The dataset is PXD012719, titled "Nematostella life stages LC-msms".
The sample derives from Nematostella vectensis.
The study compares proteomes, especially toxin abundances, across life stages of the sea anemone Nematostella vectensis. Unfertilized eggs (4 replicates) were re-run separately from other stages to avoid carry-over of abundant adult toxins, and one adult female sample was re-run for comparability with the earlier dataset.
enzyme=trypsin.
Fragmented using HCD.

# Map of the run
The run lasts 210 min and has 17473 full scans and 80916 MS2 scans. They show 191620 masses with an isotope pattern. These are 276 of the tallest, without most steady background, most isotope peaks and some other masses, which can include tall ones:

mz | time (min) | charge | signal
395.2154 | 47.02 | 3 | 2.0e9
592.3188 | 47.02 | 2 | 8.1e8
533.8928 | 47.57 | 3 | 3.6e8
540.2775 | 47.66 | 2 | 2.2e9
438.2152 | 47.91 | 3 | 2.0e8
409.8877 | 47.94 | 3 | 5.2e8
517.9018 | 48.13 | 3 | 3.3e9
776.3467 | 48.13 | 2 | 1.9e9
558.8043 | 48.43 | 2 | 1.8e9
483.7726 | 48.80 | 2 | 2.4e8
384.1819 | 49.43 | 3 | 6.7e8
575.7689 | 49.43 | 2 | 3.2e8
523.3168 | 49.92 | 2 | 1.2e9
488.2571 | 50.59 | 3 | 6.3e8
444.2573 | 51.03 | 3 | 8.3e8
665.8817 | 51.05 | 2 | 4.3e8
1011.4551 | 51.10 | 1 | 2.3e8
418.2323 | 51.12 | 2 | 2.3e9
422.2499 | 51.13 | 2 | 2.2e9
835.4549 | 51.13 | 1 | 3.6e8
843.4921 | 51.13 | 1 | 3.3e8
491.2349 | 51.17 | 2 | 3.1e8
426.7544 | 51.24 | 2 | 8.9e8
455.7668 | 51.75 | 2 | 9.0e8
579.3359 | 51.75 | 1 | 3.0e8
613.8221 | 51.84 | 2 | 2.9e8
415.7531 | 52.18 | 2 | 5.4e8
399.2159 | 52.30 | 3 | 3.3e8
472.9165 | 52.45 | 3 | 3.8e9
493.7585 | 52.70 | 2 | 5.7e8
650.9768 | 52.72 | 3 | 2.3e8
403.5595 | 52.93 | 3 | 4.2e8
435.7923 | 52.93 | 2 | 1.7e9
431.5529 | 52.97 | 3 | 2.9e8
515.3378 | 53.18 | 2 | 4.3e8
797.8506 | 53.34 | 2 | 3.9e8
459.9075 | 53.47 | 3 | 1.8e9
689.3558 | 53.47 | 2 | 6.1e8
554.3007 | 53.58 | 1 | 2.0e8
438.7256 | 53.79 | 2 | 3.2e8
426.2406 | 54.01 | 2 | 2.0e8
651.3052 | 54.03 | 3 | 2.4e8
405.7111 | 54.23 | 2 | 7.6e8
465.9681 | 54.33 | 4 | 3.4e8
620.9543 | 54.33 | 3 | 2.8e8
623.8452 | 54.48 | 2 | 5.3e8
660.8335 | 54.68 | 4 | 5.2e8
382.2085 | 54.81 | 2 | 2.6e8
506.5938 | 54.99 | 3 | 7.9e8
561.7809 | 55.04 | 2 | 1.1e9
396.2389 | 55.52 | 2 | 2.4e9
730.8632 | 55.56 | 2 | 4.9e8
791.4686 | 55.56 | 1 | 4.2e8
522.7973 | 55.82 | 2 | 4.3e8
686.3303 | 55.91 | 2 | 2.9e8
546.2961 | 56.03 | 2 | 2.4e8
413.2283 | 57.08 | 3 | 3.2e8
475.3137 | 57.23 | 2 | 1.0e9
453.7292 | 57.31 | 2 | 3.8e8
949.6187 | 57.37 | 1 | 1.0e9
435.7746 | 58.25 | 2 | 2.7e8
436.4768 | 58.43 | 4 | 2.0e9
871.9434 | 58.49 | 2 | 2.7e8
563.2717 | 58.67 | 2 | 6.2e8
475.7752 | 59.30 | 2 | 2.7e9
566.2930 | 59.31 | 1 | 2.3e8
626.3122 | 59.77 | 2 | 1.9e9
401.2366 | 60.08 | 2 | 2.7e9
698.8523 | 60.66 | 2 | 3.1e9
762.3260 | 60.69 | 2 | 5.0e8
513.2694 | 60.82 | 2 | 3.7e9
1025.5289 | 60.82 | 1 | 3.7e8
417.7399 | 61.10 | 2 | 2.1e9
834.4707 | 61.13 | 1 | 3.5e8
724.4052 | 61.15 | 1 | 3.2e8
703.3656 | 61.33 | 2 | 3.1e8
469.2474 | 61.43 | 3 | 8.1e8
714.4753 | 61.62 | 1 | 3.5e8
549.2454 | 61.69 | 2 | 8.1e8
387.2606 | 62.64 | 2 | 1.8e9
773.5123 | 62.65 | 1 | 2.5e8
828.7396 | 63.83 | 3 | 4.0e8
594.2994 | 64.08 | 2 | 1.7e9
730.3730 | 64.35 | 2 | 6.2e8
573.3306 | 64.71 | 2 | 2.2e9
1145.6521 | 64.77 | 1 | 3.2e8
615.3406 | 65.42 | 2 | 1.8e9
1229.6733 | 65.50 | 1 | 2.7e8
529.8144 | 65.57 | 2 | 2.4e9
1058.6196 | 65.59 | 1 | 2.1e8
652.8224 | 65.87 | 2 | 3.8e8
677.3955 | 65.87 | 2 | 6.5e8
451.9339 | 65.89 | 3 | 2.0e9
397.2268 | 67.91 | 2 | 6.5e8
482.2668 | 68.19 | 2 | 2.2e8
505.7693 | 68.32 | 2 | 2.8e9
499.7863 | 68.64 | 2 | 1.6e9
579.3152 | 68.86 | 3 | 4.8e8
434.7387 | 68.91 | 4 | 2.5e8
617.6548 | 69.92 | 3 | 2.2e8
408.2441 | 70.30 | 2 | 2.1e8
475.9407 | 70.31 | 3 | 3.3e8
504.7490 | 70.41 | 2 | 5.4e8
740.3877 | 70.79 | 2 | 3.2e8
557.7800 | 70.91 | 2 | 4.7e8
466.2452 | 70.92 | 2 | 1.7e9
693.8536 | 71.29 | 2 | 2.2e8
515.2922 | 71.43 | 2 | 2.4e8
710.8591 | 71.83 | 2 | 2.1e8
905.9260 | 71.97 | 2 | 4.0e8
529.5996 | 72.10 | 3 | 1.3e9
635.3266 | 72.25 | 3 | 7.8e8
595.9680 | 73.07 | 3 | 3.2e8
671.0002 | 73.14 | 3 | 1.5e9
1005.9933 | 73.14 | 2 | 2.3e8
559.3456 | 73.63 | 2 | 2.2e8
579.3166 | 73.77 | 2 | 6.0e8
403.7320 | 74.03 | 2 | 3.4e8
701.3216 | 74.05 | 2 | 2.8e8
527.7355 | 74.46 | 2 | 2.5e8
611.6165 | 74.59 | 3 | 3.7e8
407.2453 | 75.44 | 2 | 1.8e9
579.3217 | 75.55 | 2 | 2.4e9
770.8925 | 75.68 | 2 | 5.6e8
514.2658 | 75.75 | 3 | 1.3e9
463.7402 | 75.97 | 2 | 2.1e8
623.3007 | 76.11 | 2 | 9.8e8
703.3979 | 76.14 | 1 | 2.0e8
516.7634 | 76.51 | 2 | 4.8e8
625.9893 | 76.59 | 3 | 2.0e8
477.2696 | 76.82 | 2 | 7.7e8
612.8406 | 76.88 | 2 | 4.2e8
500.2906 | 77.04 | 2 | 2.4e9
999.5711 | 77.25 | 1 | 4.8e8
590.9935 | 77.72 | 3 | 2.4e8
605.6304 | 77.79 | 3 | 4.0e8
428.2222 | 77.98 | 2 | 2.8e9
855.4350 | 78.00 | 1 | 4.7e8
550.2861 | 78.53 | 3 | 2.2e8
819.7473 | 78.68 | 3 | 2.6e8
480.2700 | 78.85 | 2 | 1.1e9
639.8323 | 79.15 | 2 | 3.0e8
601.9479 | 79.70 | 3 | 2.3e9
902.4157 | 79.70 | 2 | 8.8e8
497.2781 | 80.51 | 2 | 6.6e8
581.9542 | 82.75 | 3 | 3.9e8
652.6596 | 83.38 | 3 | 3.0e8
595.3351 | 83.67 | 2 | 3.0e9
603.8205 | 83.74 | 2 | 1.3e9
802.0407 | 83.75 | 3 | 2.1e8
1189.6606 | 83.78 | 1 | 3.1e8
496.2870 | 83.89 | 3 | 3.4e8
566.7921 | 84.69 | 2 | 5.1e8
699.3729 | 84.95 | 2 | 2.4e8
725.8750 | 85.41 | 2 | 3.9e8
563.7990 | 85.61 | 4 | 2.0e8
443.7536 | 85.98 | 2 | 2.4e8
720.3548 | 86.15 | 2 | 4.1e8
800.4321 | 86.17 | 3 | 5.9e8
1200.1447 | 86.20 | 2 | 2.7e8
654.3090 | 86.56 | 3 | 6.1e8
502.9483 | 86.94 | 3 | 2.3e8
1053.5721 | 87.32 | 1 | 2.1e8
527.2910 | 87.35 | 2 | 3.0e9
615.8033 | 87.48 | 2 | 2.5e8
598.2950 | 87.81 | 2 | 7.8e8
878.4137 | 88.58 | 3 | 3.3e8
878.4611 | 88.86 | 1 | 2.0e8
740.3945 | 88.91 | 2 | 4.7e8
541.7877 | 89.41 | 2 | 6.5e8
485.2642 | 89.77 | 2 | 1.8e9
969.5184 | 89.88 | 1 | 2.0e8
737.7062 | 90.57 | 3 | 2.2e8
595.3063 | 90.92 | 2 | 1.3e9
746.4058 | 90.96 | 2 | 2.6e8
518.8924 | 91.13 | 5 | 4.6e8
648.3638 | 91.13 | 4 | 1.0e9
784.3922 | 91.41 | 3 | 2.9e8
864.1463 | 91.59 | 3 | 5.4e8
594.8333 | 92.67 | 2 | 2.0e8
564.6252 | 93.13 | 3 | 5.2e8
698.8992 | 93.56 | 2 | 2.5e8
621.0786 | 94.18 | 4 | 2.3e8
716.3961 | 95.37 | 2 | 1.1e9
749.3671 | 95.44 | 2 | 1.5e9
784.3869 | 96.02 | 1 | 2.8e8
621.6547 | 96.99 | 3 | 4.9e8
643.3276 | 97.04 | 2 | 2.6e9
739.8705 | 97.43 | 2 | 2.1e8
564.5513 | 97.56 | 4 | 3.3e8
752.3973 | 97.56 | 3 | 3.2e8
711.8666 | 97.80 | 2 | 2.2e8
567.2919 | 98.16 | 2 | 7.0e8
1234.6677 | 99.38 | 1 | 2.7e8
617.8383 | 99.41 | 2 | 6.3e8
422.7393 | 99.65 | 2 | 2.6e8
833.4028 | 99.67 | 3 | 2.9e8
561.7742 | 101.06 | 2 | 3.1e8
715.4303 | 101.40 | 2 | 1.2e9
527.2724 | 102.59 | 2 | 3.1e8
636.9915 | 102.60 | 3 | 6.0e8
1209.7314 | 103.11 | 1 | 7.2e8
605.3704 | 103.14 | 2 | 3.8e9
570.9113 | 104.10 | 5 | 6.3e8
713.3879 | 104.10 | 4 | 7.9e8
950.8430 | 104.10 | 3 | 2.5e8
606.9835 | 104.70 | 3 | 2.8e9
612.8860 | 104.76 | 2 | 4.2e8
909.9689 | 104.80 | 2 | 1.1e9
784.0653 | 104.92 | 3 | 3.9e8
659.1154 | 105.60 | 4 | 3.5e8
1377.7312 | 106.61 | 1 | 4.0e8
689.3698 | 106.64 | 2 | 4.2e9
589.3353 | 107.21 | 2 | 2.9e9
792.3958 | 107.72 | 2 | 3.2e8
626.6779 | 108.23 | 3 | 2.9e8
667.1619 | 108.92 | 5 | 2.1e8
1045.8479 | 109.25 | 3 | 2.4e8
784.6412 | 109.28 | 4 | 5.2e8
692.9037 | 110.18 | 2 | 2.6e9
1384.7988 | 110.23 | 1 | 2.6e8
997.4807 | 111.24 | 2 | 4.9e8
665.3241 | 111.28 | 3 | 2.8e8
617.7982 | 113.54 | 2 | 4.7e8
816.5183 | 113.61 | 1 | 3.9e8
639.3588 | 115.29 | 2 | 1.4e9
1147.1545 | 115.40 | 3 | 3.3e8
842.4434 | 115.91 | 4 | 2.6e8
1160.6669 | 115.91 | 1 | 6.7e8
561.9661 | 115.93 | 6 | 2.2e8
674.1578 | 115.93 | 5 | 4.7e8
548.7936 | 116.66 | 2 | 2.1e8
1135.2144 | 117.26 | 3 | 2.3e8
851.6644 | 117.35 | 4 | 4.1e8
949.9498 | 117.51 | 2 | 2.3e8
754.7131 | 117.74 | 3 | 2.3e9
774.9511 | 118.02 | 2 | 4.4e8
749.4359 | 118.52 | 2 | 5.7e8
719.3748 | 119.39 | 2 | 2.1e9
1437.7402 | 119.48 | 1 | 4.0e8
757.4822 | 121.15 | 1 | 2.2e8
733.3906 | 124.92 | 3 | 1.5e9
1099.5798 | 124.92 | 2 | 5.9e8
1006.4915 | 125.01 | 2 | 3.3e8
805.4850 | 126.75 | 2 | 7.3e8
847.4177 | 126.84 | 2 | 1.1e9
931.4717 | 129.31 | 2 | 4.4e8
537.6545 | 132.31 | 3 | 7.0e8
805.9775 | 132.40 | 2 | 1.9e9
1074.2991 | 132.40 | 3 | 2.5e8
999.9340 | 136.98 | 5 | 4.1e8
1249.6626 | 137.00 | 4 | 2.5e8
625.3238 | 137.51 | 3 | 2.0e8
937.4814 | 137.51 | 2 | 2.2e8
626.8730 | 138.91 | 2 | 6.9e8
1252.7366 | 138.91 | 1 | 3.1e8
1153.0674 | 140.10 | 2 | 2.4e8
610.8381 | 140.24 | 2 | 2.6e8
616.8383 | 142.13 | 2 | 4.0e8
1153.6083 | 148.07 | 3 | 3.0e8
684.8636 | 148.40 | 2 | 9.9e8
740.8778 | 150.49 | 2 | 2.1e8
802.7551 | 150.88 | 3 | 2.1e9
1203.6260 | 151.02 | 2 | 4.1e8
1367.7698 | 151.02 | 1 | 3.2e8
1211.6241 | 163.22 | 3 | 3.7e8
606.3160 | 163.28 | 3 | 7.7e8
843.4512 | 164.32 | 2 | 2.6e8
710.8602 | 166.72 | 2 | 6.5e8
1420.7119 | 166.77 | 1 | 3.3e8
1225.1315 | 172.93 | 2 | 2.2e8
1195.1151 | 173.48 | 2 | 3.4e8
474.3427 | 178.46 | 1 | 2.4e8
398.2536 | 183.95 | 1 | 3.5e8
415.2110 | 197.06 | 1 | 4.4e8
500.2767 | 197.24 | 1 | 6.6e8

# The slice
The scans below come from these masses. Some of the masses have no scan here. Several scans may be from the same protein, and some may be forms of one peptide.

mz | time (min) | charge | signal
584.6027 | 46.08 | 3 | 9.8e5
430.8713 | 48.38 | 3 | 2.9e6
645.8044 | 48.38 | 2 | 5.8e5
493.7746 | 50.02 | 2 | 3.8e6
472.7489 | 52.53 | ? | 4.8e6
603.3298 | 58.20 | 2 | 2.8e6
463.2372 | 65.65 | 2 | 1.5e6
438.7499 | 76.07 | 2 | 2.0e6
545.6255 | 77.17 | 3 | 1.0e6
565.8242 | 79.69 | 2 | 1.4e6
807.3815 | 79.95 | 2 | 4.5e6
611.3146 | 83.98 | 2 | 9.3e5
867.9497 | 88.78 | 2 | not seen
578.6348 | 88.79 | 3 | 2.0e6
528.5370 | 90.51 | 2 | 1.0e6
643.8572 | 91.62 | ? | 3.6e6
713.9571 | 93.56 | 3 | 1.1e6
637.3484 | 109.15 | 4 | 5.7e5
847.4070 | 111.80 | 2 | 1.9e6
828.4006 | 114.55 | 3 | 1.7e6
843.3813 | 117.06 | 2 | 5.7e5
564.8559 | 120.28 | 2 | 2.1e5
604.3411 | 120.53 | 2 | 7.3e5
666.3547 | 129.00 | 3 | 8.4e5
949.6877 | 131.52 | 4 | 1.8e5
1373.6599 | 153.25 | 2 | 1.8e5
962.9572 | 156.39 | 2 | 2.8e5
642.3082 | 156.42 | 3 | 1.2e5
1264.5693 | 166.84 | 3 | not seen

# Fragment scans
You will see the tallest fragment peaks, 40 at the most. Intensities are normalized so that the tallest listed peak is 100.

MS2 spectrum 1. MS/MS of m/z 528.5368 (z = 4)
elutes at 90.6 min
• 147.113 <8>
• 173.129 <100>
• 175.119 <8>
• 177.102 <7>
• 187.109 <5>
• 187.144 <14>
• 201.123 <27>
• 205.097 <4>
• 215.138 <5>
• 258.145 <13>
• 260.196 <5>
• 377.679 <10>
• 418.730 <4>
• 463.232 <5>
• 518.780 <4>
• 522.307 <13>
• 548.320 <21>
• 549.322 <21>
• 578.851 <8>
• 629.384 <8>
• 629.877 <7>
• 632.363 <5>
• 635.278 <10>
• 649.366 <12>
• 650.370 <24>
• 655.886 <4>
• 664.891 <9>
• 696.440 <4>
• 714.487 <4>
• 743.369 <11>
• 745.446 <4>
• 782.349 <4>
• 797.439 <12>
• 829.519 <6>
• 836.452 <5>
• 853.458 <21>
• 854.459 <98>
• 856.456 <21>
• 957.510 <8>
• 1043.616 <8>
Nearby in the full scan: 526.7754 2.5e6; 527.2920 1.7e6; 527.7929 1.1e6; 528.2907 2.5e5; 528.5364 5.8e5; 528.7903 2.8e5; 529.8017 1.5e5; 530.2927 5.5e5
Peak annotations: y1 +K at 147.113, y2 +I at 260.196, y3 2+ +L at 187.144, y6 +KVN at 714.487, y7 +D at 829.519, y9 +DV at 1043.616, y9 2+ at 522.307, y10 2+ +L at 578.851, y12 2+ +AT at 664.891, b7 at 635.278, b8 +F at 782.349, y12-H2O 2+ at 655.886
Best match: GDKGYGGFATLDVDKVNLIK picked at isotope +1 (very high, 99%)
Source protein: JmjC domain-containing protein (NEMVEDRAFT_v1g244906, A7SFI3)

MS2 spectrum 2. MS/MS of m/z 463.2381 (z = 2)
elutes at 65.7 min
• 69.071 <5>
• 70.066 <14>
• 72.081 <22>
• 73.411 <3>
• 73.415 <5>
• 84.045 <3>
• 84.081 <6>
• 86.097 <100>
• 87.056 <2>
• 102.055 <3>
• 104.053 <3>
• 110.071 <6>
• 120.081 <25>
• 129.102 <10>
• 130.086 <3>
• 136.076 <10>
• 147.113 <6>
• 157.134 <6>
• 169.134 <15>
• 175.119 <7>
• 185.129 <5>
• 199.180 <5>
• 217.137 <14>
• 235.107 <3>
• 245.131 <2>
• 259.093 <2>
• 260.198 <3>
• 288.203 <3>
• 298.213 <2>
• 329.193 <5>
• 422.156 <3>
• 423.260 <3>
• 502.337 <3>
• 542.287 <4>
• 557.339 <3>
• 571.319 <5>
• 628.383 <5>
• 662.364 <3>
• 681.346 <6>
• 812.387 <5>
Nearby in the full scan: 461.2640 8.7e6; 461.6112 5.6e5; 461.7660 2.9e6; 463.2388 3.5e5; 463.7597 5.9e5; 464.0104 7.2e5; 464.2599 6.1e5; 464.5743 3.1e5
Peak annotations: y1 +K at 147.113, y2 +L at 260.198, y3 +Y at 423.260, y5 +EE at 681.346, y6 +M at 812.387, b2 +IM at 245.131, y1-H2O at 129.102, y1-NH3 at 130.086, a2 at 217.137, internal-EE at 259.093, internal-EEY at 422.156, imm E-H2O at 84.045, imm K-NH3 at 84.081, imm L/I at 86.097, imm E at 102.055, imm M at 104.053, imm Y at 136.076
Best match: IMEEYLK (very high, 99%)
Source protein: JmjC domain-containing protein (NEMVEDRAFT_v1g244906, A7SFI3)

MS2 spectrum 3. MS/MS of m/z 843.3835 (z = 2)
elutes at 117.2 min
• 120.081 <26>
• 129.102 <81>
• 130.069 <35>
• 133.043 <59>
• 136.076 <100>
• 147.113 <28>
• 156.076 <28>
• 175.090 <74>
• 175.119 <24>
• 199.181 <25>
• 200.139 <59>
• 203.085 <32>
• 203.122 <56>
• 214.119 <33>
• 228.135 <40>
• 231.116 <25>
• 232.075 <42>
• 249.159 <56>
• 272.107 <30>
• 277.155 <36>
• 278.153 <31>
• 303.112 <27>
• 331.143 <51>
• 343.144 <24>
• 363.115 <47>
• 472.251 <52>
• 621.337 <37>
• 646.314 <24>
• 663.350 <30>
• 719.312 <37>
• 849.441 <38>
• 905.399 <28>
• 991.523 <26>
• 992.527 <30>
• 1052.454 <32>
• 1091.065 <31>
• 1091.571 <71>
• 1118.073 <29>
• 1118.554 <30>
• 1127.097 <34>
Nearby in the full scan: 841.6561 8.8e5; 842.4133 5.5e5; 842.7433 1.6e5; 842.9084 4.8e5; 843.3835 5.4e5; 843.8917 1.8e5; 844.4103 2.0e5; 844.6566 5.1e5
Peak annotations: y1 +K at 147.113, y5 at 472.251, y7 +SC(cam) at 719.312, y8 +W at 905.399, y9 +F at 1052.454, b2 +NL at 228.135, y1-H2O at 129.102, a2 at 200.139, imm F at 120.081, imm C(cam) at 133.043, imm Y at 136.076
Best match: NLYGWFWSC(cam)PNGGK (high, 90%)
Source protein: Zinc finger CCCH domain-containing protein 15 (NEMVEDRAFT_v1g99499, A7S076)

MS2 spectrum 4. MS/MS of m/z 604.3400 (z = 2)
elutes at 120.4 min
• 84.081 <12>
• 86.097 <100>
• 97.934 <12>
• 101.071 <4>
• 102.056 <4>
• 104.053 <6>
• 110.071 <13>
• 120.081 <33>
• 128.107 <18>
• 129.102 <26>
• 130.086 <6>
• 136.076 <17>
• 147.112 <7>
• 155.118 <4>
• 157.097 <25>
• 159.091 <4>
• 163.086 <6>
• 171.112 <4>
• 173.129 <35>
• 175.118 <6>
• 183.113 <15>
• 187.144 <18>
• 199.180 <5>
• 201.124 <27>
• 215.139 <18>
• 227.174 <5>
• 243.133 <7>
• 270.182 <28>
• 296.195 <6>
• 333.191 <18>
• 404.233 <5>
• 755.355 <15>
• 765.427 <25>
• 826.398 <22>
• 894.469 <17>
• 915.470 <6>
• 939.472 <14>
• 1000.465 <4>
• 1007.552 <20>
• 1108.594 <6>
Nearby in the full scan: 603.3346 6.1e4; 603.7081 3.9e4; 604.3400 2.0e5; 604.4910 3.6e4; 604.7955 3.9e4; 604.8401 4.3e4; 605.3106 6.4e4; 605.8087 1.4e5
Peak annotations: y1 +K at 147.112, y2 +W at 333.191, y6 at 765.427, y7 +E at 894.469, y8 +L at 1007.552, y9 +T at 1108.594, b2 +VT at 201.124, y1-H2O at 129.102, y1-NH3 at 130.086, b2-H2O at 183.113, b3-H2O at 296.195, a2 at 173.129, internal-TL-CO at 187.144, internal-TL at 215.139, internal-LE at 243.133, imm K-NH3 at 84.081, imm L/I at 86.097, imm E at 102.056, imm F at 120.081, imm W at 159.091
Best match: VTLETFLAWK (very high, 99%)
Source protein: Zinc finger CCCH domain-containing protein 15 (NEMVEDRAFT_v1g99499, A7S076)

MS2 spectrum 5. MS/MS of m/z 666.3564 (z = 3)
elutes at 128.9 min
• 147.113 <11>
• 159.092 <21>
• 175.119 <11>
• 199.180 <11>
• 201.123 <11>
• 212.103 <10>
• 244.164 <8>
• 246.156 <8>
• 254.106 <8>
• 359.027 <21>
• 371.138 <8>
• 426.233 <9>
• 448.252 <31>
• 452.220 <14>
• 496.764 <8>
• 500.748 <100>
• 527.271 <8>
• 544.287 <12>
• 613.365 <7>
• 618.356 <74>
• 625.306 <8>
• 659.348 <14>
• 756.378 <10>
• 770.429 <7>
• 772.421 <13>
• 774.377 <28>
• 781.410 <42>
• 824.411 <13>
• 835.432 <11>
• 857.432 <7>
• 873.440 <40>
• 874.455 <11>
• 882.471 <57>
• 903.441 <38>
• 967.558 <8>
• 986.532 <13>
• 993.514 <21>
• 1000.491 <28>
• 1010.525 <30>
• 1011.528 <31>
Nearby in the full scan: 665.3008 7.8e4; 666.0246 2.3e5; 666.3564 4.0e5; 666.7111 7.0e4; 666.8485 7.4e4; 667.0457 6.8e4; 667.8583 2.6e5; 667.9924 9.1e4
Peak annotations: y1 +R at 175.119, y2 +A at 246.156, y4 +TT at 448.252, y6 +GL at 618.356, y7 +Y at 781.410, y8 +T at 882.471, y9 +Q at 1010.525, b8 at 774.377, b9 +V at 873.440, b10 +L at 986.532, y9-H2O 2+ at 496.764, y9 M+1 at 1011.528
Best match: TPGSGLFNVLQTYGLTTAR picked at isotope +1 (very high, 99%)
Source protein: protein acetyllysine N-acetyltransferase (NEMVEDRAFT_v1g83259, A7RIU3)

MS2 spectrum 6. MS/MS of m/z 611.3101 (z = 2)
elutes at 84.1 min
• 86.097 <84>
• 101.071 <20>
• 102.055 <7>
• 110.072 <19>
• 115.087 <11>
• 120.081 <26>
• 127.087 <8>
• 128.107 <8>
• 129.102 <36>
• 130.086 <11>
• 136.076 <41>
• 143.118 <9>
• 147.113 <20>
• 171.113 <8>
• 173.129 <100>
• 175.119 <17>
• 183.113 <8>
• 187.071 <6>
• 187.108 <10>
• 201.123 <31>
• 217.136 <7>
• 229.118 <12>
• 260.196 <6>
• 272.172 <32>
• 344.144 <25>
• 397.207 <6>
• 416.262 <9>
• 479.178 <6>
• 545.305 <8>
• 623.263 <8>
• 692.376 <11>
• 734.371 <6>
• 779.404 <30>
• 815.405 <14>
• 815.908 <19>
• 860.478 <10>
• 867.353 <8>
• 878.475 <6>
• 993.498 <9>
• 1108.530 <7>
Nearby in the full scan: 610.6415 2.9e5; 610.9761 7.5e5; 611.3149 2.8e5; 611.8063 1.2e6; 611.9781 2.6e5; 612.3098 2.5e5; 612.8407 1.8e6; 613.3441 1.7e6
Peak annotations: y1 +R at 175.119, y4 +GIA at 416.262, y5 +E at 545.305, y6 +F at 692.376, y7 +S at 779.404, y8 +V at 878.475, y9 +D at 993.498, y10 +D at 1108.530, b2 +LD at 229.118, b3 +D at 344.144, a2 at 201.123, imm L/I at 86.097, imm E at 102.055, imm F at 120.081
Best match: LDDVSFEGIAR (very high, 99%)
Source protein: protein acetyllysine N-acetyltransferase (NEMVEDRAFT_v1g83259, A7RIU3)

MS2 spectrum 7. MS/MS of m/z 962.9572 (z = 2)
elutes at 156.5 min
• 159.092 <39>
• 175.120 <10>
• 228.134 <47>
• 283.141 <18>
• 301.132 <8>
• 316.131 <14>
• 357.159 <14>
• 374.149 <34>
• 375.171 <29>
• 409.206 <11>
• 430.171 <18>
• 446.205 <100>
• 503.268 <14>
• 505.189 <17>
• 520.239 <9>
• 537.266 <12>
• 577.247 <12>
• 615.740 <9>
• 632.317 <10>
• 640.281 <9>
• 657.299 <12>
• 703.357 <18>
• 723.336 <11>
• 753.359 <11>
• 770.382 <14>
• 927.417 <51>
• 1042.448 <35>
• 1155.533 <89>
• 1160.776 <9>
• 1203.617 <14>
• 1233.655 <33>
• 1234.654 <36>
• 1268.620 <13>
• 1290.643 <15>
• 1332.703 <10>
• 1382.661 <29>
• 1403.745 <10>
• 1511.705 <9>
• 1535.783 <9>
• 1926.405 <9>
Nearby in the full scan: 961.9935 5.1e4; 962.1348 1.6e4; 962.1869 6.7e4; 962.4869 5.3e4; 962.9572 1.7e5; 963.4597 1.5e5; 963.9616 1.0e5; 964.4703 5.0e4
Peak annotations: y3 +FDK at 409.206, y4 +Q at 537.266, y6 +AD at 723.336, y8 +GF at 927.417, y9 +D at 1042.448, y10 +L at 1155.533, y11 +I at 1268.620, y12 +N at 1382.661, y13 +E at 1511.705, b2 +IN at 228.134, b5 +WEN at 657.299, b6 +I at 770.382, y4-NH3 at 520.239, b5-NH3 at 640.281, b6-NH3 at 753.359, internal-NW at 301.132, internal-WE at 316.131, internal-NWE at 430.171, imm W at 159.092
Best match: INWENILDGFADQFDK (very high, 99%)
Source protein: Metalloendopeptidase (NEMVEDRAFT_v1g92285, A7RSP5)

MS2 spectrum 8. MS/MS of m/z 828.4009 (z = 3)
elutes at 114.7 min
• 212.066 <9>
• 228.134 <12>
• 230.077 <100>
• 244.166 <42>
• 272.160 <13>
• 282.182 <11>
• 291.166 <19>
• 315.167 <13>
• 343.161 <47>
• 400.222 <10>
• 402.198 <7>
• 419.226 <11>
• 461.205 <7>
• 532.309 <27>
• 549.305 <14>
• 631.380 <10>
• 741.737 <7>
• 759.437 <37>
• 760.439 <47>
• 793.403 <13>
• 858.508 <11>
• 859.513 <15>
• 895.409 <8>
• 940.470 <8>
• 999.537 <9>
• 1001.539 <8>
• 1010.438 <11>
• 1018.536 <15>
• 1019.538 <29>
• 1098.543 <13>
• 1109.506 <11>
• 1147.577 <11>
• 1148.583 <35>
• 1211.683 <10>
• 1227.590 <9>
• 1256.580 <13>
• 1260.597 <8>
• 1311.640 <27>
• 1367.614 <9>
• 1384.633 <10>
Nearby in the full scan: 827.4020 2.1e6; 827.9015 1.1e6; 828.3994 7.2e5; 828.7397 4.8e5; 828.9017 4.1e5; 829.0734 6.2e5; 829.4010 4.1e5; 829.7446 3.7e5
Peak annotations: no ion series assigned
Best match: no reliable match

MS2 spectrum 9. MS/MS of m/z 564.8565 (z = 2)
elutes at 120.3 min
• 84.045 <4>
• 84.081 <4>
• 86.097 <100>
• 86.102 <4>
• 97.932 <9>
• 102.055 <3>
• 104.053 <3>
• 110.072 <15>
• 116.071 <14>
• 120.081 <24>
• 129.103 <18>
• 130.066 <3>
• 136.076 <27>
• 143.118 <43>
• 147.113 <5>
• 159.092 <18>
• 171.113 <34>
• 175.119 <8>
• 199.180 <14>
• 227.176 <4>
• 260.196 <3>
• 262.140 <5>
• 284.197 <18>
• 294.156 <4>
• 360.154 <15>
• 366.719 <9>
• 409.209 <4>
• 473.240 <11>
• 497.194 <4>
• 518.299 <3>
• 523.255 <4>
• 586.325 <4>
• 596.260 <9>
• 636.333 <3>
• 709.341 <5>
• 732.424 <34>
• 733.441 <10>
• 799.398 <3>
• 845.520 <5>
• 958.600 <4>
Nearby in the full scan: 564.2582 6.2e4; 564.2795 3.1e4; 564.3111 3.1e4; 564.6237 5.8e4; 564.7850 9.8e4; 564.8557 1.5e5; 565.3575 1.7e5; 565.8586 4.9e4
Peak annotations: y1 +K at 147.113, y2 +I at 260.196, y6 at 732.424, y6 2+ at 366.719, y7 +L at 845.520, y8 +I at 958.600, b2 +AV at 171.113, b3 +I at 284.197, y1-H2O at 129.103, a2 at 143.118, internal-IL-CO at 199.180, internal-IL at 227.176, internal-PFD at 360.154, internal-LPFD at 473.240, internal-PFDII at 586.325, imm K-NH3 at 84.081, imm L/I at 86.097, imm F at 120.081
Best match: AVILPFDIIK (high, 95%)
Source protein: Mitochondrial thiamine pyrophosphate carrier (NEMVEDRAFT_v1g195684, A7T3S4)

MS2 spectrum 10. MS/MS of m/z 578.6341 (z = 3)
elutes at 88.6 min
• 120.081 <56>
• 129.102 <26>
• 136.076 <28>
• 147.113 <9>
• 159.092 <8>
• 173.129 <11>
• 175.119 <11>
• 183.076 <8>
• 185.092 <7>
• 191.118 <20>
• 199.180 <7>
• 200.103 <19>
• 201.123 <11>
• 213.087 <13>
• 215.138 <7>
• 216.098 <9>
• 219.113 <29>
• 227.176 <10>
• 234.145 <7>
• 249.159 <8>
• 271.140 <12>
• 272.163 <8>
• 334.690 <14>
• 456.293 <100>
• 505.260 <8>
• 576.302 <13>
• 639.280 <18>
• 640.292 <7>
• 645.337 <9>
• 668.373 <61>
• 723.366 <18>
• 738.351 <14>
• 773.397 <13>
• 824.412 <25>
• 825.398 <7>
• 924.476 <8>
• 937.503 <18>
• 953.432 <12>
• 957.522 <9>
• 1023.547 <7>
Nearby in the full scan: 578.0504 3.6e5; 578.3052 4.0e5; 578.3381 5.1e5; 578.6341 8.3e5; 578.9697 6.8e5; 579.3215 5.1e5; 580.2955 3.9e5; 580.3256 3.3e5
Peak annotations: y1 +R at 175.119, y4 +PLA at 456.293, y6 +PD at 668.373, y6 2+ at 334.690, b5 at 639.280, b6 +V at 738.351, b8 +SQ at 953.432, imm Y at 136.076
Best match: KDTYMVSQLPDPLAR (high, 90%)
Source protein: JmjC domain-containing protein (NEMVEDRAFT_v1g244906, A7SFI3)

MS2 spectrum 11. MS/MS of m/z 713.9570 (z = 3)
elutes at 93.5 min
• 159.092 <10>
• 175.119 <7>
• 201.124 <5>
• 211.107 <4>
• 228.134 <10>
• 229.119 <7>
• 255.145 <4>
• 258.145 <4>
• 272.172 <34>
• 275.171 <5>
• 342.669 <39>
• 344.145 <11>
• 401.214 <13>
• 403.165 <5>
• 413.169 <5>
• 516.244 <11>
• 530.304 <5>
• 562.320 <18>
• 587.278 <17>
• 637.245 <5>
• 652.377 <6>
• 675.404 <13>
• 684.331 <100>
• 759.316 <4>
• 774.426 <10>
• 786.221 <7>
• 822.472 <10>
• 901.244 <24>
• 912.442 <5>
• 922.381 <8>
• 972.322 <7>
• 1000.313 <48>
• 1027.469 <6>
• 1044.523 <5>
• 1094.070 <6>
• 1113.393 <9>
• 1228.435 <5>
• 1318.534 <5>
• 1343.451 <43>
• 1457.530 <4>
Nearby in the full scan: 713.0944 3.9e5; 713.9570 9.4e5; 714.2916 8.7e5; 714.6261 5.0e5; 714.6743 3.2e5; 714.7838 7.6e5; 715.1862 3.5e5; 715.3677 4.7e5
Peak annotations: y1 +R at 175.119, y2 +P at 272.172, y3 +E at 401.214, y4 +D at 516.244, y5 +A at 587.278, y6 +P at 684.331, y6 2+ at 342.669, y8 +DL at 912.442, y9 +D at 1027.469, b6 at 786.221, b7 +D at 901.244, b8 +V at 1000.313, b9 +L at 1113.393, b10 +D at 1228.435, b11 +D at 1343.451, y2-NH3 at 255.145, a8 at 972.322, internal-LD-CO at 201.124, internal-LD at 229.119, internal-EDV at 344.145, internal-PADE at 413.169
Best match: C(pyrocam)EC(cam)SHEDVLDDLPADEPR (moderate, 70%)
Source protein: ADF-H domain-containing protein (NEMVEDRAFT_v1g236923, A7S4X7), if the peptide is right

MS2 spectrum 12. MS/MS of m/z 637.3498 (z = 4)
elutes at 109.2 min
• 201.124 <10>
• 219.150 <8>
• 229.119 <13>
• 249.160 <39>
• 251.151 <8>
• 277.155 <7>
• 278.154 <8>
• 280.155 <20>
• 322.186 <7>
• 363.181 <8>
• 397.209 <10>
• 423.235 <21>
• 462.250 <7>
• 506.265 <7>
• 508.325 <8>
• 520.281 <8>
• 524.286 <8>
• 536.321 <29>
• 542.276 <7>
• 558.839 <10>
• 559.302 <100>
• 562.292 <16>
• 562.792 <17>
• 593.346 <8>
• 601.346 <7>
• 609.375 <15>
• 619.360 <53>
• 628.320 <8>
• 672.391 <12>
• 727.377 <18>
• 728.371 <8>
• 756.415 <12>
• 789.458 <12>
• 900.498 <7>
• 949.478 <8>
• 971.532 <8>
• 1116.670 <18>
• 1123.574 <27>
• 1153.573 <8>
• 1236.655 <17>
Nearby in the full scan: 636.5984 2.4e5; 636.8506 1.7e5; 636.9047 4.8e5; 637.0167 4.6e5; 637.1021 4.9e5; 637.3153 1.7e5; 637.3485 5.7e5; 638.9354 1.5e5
Peak annotations: no ion series assigned
Best match: unidentified

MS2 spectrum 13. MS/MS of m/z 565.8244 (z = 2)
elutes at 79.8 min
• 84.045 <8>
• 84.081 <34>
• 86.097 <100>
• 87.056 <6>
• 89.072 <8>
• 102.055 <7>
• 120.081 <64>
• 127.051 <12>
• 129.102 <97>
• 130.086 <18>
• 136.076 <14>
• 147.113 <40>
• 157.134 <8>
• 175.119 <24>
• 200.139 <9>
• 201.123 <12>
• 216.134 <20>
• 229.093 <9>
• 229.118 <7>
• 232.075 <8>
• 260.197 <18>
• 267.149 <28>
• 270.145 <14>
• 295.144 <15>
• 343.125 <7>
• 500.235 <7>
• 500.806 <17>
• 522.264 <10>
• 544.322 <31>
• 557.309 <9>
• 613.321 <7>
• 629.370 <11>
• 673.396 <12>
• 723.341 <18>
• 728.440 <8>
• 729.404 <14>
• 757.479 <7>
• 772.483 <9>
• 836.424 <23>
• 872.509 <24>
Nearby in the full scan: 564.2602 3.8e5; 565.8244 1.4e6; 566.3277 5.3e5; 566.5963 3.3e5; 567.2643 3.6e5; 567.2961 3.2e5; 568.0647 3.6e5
Peak annotations: y1 +K at 147.113, y2 +I at 260.197, b2 +KS at 216.134, y1-H2O at 129.102, y1-NH3 at 130.086, prec-NH3 2+ at 557.309, internal-TPA at 270.145, imm K-NH3 at 84.081, imm L/I at 86.097
Best match: KSGTTPADIIK (low, 50%)
Source protein: VWFA domain-containing protein (NEMVEDRAFT_v1g207953, A7S7E3), if the peptide is right

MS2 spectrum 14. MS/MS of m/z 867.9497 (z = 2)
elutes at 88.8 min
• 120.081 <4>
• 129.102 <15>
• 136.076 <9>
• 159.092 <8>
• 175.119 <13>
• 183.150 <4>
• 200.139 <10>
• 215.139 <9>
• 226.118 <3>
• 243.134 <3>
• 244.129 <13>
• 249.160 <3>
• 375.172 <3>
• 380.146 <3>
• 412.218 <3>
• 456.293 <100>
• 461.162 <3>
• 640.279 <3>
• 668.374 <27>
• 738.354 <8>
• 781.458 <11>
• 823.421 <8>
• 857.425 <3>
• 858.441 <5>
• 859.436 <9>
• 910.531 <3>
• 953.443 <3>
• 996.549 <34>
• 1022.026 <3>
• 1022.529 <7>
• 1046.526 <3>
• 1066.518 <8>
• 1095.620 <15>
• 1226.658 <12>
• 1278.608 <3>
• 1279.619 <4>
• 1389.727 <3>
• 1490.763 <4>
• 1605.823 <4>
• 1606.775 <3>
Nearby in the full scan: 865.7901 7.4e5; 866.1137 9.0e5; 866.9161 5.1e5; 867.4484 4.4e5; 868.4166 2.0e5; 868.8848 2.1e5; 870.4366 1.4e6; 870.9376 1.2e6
Peak annotations: y1 +R at 175.119, y4 +PLA at 456.293, y6 +PD at 668.374, y7 +L at 781.458, y9 +SQ at 996.549, y10 +V at 1095.620, y11 +M at 1226.658, y12 +Y at 1389.727, y13 +T at 1490.763, b2 +KD at 244.129, b6 at 738.354, b8 +SQ at 953.443, b9 +L at 1066.518, b11 +PD at 1278.608, b2-H2O at 226.118, prec-H2O 2+ at 858.441, internal-DTY at 380.146, imm Y at 136.076, b11 M+1 at 1279.619
Best match: KDTYMVSQLPDPLAR picked at isotope +1 (very high, 99%)
Source protein: JmjC domain-containing protein (NEMVEDRAFT_v1g244906, A7SFI3)

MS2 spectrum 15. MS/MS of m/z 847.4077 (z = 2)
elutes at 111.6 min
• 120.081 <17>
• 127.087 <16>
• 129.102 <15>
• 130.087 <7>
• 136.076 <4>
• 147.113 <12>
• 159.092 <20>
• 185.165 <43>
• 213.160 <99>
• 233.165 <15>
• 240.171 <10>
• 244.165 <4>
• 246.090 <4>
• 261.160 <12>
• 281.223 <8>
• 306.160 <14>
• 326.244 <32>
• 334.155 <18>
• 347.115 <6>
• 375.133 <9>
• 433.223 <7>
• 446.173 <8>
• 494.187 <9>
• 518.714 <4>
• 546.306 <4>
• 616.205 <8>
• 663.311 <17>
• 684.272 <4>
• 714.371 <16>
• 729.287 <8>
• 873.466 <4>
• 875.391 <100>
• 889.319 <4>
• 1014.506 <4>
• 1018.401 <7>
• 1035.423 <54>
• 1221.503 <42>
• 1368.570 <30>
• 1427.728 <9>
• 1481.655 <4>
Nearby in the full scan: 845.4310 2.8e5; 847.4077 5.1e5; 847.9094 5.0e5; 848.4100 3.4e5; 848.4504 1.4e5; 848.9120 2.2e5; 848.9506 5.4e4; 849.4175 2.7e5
Peak annotations: y1 +K at 147.113, y5 at 663.311, y7 +PD at 875.391, y8 +C(cam) at 1035.423, y9 +W at 1221.503, y10 +F at 1368.570, y11 +I at 1481.655, b2 +VL at 213.160, b3 +I at 326.244, y1-H2O at 129.102, y1-NH3 at 130.087, y8-NH3 at 1018.401, a2 at 185.165, internal-IF-CO at 233.165, internal-IF at 261.160, internal-FW-CO at 306.160, internal-FW at 334.155, internal-WC(cam) at 347.115, internal-FWC(cam) at 494.187, internal-PDNC(cam)E at 616.205, internal-PDNC(cam)EI at 729.287, imm F at 120.081, imm W at 159.092
Best match: VLIFWC(cam)PDNC(cam)EIK (very high, 99%)
Source protein: ADF-H domain-containing protein (NEMVEDRAFT_v1g236923, A7S4X7)

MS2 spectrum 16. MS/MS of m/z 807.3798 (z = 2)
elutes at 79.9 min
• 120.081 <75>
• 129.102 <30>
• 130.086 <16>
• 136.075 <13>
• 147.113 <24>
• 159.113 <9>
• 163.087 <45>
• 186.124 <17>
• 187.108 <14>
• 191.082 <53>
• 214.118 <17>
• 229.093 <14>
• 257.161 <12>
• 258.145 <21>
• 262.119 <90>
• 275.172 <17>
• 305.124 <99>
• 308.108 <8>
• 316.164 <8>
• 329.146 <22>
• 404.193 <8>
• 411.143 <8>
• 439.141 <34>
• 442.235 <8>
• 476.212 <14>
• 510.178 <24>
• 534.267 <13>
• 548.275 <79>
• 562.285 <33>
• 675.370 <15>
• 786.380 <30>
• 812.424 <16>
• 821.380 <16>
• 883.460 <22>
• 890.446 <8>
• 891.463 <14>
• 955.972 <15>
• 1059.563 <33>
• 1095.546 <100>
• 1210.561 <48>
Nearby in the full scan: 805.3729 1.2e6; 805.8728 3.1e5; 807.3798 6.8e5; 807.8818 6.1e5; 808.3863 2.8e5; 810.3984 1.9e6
Peak annotations: no ion series assigned
Best match: no confident match

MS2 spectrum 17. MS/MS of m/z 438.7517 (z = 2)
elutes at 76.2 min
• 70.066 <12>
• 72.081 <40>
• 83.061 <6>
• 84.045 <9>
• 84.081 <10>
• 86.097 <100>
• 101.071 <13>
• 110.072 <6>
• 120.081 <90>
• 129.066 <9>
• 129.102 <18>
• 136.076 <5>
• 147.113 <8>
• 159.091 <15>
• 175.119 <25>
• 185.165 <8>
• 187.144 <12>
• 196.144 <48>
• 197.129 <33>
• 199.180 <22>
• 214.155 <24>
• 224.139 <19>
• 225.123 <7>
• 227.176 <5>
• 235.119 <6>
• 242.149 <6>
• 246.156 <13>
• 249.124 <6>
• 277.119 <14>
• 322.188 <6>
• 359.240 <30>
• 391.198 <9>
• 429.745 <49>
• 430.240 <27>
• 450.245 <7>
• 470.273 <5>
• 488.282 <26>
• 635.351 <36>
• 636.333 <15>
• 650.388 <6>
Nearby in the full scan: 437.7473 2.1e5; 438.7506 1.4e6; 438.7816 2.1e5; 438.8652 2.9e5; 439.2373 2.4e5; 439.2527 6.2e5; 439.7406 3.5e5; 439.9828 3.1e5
Peak annotations: y1 +R at 175.119, y2 +A at 246.156, y3 +L at 359.240, y4 +E at 488.282, y5 +F at 635.351, b2 +QL at 242.149, y4-H2O at 470.273, b2-H2O at 224.139, b2-NH3 at 225.123, a1 at 101.071, a2 at 214.155, prec-H2O 2+ at 429.745, prec-NH3 2+ at 430.240, internal-FE-CO at 249.124, internal-FE at 277.119, imm E-H2O at 84.045, imm L/I at 86.097, imm F at 120.081
Best match: QLFELAR (very high, 99%)
Source protein: vesicle-fusing ATPase (NEMVEDRAFT_v1g245819, A7SK75)

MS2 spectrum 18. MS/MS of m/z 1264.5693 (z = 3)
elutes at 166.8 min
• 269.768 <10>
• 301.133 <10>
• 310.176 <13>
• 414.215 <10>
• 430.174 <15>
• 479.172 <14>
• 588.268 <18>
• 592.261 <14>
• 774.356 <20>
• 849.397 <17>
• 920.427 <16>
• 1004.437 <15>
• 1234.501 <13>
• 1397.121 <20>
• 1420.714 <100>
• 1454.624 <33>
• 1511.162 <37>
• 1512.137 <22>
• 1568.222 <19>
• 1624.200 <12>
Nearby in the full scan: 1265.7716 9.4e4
Peak annotations: y2 +YK at 310.176, y4 +YD at 588.268, y8 at 1004.437, y10 +DD at 1234.501, y28 2+ at 1624.200, b3 +INW at 414.215
Best match: INWENILDGFADQFDKYGSQTIDDIGMDYDYK picked at isotope +2 (very low, 20%); alternatively INWENILDGFADQFDKYGSQ(deam)TIDDIGMDYDYK picked at isotope +1 (very low, 20%); alternatively INWENILDGFADQ(deam)FDKYGSQTIDDIGMDYDYK picked at isotope +1 (very low, 20%)
A deamidated peptide is hard to tell from a heavier isotope of the unmodified one.
Source protein: Metalloendopeptidase (NEMVEDRAFT_v1g92285, A7RSP5), if the peptide is right

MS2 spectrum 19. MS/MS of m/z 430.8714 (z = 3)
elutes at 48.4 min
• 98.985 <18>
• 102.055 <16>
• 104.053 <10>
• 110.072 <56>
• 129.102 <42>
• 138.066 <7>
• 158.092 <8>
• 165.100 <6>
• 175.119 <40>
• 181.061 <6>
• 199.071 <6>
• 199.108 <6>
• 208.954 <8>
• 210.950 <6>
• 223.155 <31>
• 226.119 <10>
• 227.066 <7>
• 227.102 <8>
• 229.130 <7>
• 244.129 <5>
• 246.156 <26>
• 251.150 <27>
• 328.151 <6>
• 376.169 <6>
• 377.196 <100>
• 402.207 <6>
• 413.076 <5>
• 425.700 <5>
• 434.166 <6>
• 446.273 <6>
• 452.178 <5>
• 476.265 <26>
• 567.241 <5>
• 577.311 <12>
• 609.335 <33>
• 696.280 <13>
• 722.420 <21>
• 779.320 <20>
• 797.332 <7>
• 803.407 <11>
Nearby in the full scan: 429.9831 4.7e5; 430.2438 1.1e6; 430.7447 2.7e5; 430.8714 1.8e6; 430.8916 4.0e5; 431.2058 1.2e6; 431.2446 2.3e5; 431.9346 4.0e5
Peak annotations: y1 +R at 175.119, y2 +A at 246.156, y3 +M at 377.196, y4 +V at 476.265, y5 +T at 577.311, y7 +PE at 803.407, y7 2+ at 402.207, y1-NH3 at 158.092, y2-NH3 at 229.130, b2-H2O at 227.066, b5-H2O at 567.241, b6-H2O at 696.280, b7-H2O at 797.332, a1 at 102.055, internal-PE-CO at 199.108, internal-PE at 227.102, internal-DK at 244.129, internal-PET at 328.151, imm M at 104.053
Best match: EDDKPETVMAR (very high, 99%)
Source protein: GTP:AMP phosphotransferase, mitochondrial (NEMVEDRAFT_v1g184404, A7S170)

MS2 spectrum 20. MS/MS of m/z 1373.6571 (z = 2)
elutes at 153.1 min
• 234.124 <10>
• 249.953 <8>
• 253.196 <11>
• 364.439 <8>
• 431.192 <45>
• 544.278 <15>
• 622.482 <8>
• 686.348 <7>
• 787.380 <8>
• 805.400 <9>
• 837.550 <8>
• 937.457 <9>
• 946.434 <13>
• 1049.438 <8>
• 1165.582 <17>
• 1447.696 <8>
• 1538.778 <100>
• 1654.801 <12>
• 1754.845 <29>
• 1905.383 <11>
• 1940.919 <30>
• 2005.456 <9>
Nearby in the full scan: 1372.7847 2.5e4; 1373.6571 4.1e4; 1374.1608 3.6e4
Peak annotations: y8 at 937.457, y10 +VE at 1165.582, y13 +PYL at 1538.778, y15 +TD at 1754.845, y16 +W at 1940.919, b7 at 805.400, b7-H2O at 787.380, a2 at 234.124, internal-PAFD at 431.192, internal-PAFDL at 544.278
Best match: NFPAFDLWTDPYLVENYGDLEVK picked at isotope +1 (low, 55%)
Source protein: JmjC domain-containing protein (NEMVEDRAFT_v1g244906, A7SFI3), if the peptide is right

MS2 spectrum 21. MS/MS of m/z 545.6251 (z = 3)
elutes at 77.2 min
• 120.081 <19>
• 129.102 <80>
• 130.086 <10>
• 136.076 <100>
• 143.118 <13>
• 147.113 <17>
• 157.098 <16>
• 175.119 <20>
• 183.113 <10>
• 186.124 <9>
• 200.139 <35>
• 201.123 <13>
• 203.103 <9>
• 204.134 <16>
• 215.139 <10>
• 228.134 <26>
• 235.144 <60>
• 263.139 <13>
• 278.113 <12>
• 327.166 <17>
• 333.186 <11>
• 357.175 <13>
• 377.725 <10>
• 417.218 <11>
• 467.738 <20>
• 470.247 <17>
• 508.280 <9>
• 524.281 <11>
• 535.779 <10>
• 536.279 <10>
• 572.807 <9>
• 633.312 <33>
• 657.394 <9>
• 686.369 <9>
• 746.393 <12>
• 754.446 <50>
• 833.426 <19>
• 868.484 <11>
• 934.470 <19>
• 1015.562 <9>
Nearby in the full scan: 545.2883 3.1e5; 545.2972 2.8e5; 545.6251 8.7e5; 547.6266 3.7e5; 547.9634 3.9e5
Peak annotations: y1 +K at 147.113, y2 +G at 204.134, y6 at 657.394, y7 +P at 754.446, y7 2+ at 377.725, y8 +N at 868.484, y9 +F at 1015.562, y9 2+ at 508.280, y10 2+ +E at 572.807, y12 2+ +NL at 686.369, b2 +VY at 263.139, y1-H2O at 129.102, y1-NH3 at 130.086, y2-H2O at 186.124, a2 at 235.144, internal-NL-CO at 200.139, internal-NL at 228.134, internal-YN at 278.113, internal-NLE at 357.175, imm F at 120.081, imm Y at 136.076
Best match: VYNLEFNPPKVEGK picked at isotope +1 (very high, 99%)
Source protein: GTP:AMP phosphotransferase, mitochondrial (NEMVEDRAFT_v1g184404, A7S170)

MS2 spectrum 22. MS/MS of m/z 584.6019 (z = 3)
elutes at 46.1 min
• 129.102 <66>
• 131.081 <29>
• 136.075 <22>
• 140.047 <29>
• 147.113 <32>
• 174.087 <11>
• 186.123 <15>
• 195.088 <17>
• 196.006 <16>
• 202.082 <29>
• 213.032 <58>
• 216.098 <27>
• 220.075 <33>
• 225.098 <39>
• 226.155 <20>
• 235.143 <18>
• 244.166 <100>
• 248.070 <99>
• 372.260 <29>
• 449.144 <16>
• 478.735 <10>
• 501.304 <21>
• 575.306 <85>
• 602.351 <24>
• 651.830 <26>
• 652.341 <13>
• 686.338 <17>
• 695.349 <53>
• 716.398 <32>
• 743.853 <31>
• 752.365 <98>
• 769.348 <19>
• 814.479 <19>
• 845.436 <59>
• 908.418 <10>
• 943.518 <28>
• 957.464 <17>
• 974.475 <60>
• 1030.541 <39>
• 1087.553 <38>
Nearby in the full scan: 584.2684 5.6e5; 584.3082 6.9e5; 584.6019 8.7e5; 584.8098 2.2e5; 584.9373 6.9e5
Peak annotations: no ion series assigned
Best match: no confident match

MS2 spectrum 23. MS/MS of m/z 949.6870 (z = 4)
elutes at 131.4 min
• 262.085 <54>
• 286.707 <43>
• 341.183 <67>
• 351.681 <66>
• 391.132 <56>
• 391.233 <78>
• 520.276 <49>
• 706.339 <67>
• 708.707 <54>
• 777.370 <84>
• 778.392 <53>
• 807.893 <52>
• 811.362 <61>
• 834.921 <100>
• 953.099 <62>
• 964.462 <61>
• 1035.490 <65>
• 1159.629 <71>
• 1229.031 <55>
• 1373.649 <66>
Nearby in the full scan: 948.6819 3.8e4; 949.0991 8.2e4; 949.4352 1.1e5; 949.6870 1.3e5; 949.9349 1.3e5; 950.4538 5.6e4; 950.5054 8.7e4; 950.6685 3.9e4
Peak annotations: y3 +FPK at 391.233, y6 +AED at 706.339, y7 +A at 777.370, y14 2+ at 834.921, b2 +C(cam)T at 262.085, b3 +E at 391.132, internal-KPD at 341.183
Best match: C(cam)TEC(cam)DGVVKPDIGFFGDPMPDKFYQLAAEDFPK picked at isotope +2 (low, 60%)
Source protein: protein acetyllysine N-acetyltransferase (NEMVEDRAFT_v1g83259, A7RIU3), if the peptide is right

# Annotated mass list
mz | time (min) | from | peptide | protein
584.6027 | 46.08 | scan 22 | unknown | -
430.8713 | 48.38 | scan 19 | EDDKPETVMAR | GTP:AMP phosphotransferase, mitochondrial (A7S170)
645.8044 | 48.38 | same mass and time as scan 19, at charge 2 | EDDKPETVMAR | GTP:AMP phosphotransferase, mitochondrial (A7S170)
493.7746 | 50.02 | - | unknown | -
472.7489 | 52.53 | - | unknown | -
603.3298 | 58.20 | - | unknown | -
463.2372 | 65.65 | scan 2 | IMEEYLK | JmjC domain-containing protein (A7SFI3)
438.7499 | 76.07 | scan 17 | QLFELAR | vesicle-fusing ATPase (A7SK75)
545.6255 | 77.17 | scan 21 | VYNLEFNPPKVEGK picked at isotope +1 | GTP:AMP phosphotransferase, mitochondrial (A7S170)
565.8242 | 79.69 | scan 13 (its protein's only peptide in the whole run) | KSGTTPADIIK (uncertain) | VWFA domain-containing protein (A7S7E3), if the peptide is right (rests on one peptide)
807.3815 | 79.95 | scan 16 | unknown | -
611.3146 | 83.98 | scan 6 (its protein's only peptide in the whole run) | LDDVSFEGIAR | protein acetyllysine N-acetyltransferase (A7RIU3) (rests on one peptide)
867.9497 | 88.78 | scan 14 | KDTYMVSQLPDPLAR picked at isotope +1 | JmjC domain-containing protein (A7SFI3)
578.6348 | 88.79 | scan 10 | KDTYMVSQLPDPLAR | JmjC domain-containing protein (A7SFI3)
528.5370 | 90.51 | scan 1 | GDKGYGGFATLDVDKVNLIK picked at isotope +1 | JmjC domain-containing protein (A7SFI3)
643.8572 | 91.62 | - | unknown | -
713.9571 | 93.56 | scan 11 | C(pyrocam)EC(cam)SHEDVLDDLPADEPR (uncertain) | ADF-H domain-containing protein (A7S4X7), if the peptide is right
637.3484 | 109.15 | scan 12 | unknown | -
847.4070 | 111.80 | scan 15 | VLIFWC(cam)PDNC(cam)EIK | ADF-H domain-containing protein (A7S4X7)
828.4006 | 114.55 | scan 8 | unknown | -
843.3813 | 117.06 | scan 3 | NLYGWFWSC(cam)PNGGK | Zinc finger CCCH domain-containing protein 15 (A7S076)
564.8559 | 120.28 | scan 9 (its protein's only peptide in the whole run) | AVILPFDIIK | Mitochondrial thiamine pyrophosphate carrier (A7T3S4) (rests on one peptide)
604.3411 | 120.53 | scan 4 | VTLETFLAWK | Zinc finger CCCH domain-containing protein 15 (A7S076)
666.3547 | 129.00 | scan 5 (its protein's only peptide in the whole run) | TPGSGLFNVLQTYGLTTAR picked at isotope +1 | protein acetyllysine N-acetyltransferase (A7RIU3) (rests on one peptide)
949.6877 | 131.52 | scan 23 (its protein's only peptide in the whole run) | C(cam)TEC(cam)DGVVKPDIGFFGDPMPDKFYQLAAEDFPK picked at isotope +2 (uncertain) | protein acetyllysine N-acetyltransferase (A7RIU3), if the peptide is right (rests on one peptide)
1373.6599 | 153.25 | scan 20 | NFPAFDLWTDPYLVENYGDLEVK picked at isotope +1 (uncertain) | JmjC domain-containing protein (A7SFI3), if the peptide is right
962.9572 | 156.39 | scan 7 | INWENILDGFADQFDK | Metalloendopeptidase (A7RSP5)
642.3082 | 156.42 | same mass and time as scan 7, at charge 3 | INWENILDGFADQFDK | Metalloendopeptidase (A7RSP5)
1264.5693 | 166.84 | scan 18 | INWENILDGFADQFDKYGSQTIDDIGMDYDYK picked at isotope +2 (only a guess) | Metalloendopeptidase (A7RSP5), if the peptide is right

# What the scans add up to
- Scans 1, 2, 10 and 14: 3 peptides of JmjC domain-containing protein (NEMVEDRAFT_v1g244906, A7SFI3). These scans cover residues 127-141, 208-227 and 503-509 of its 526 residues. Scan 20 may belong here too.
- Scans 3 and 4: 2 peptides of Zinc finger CCCH domain-containing protein 15 (NEMVEDRAFT_v1g99499, A7S076). These scans cover residues 108-121 and 168-177 of its 244 residues.
- Scans 5 and 6: 2 peptides of protein acetyllysine N-acetyltransferase (NEMVEDRAFT_v1g83259, A7RIU3). These scans cover residues 1-11 and 40-58 of its 285 residues. Scan 23 may belong here too.
- Scans 19 and 21: 2 peptides of GTP:AMP phosphotransferase, mitochondrial (NEMVEDRAFT_v1g184404, A7S170). These scans cover residues 124-137 and 149-159 of its 206 residues.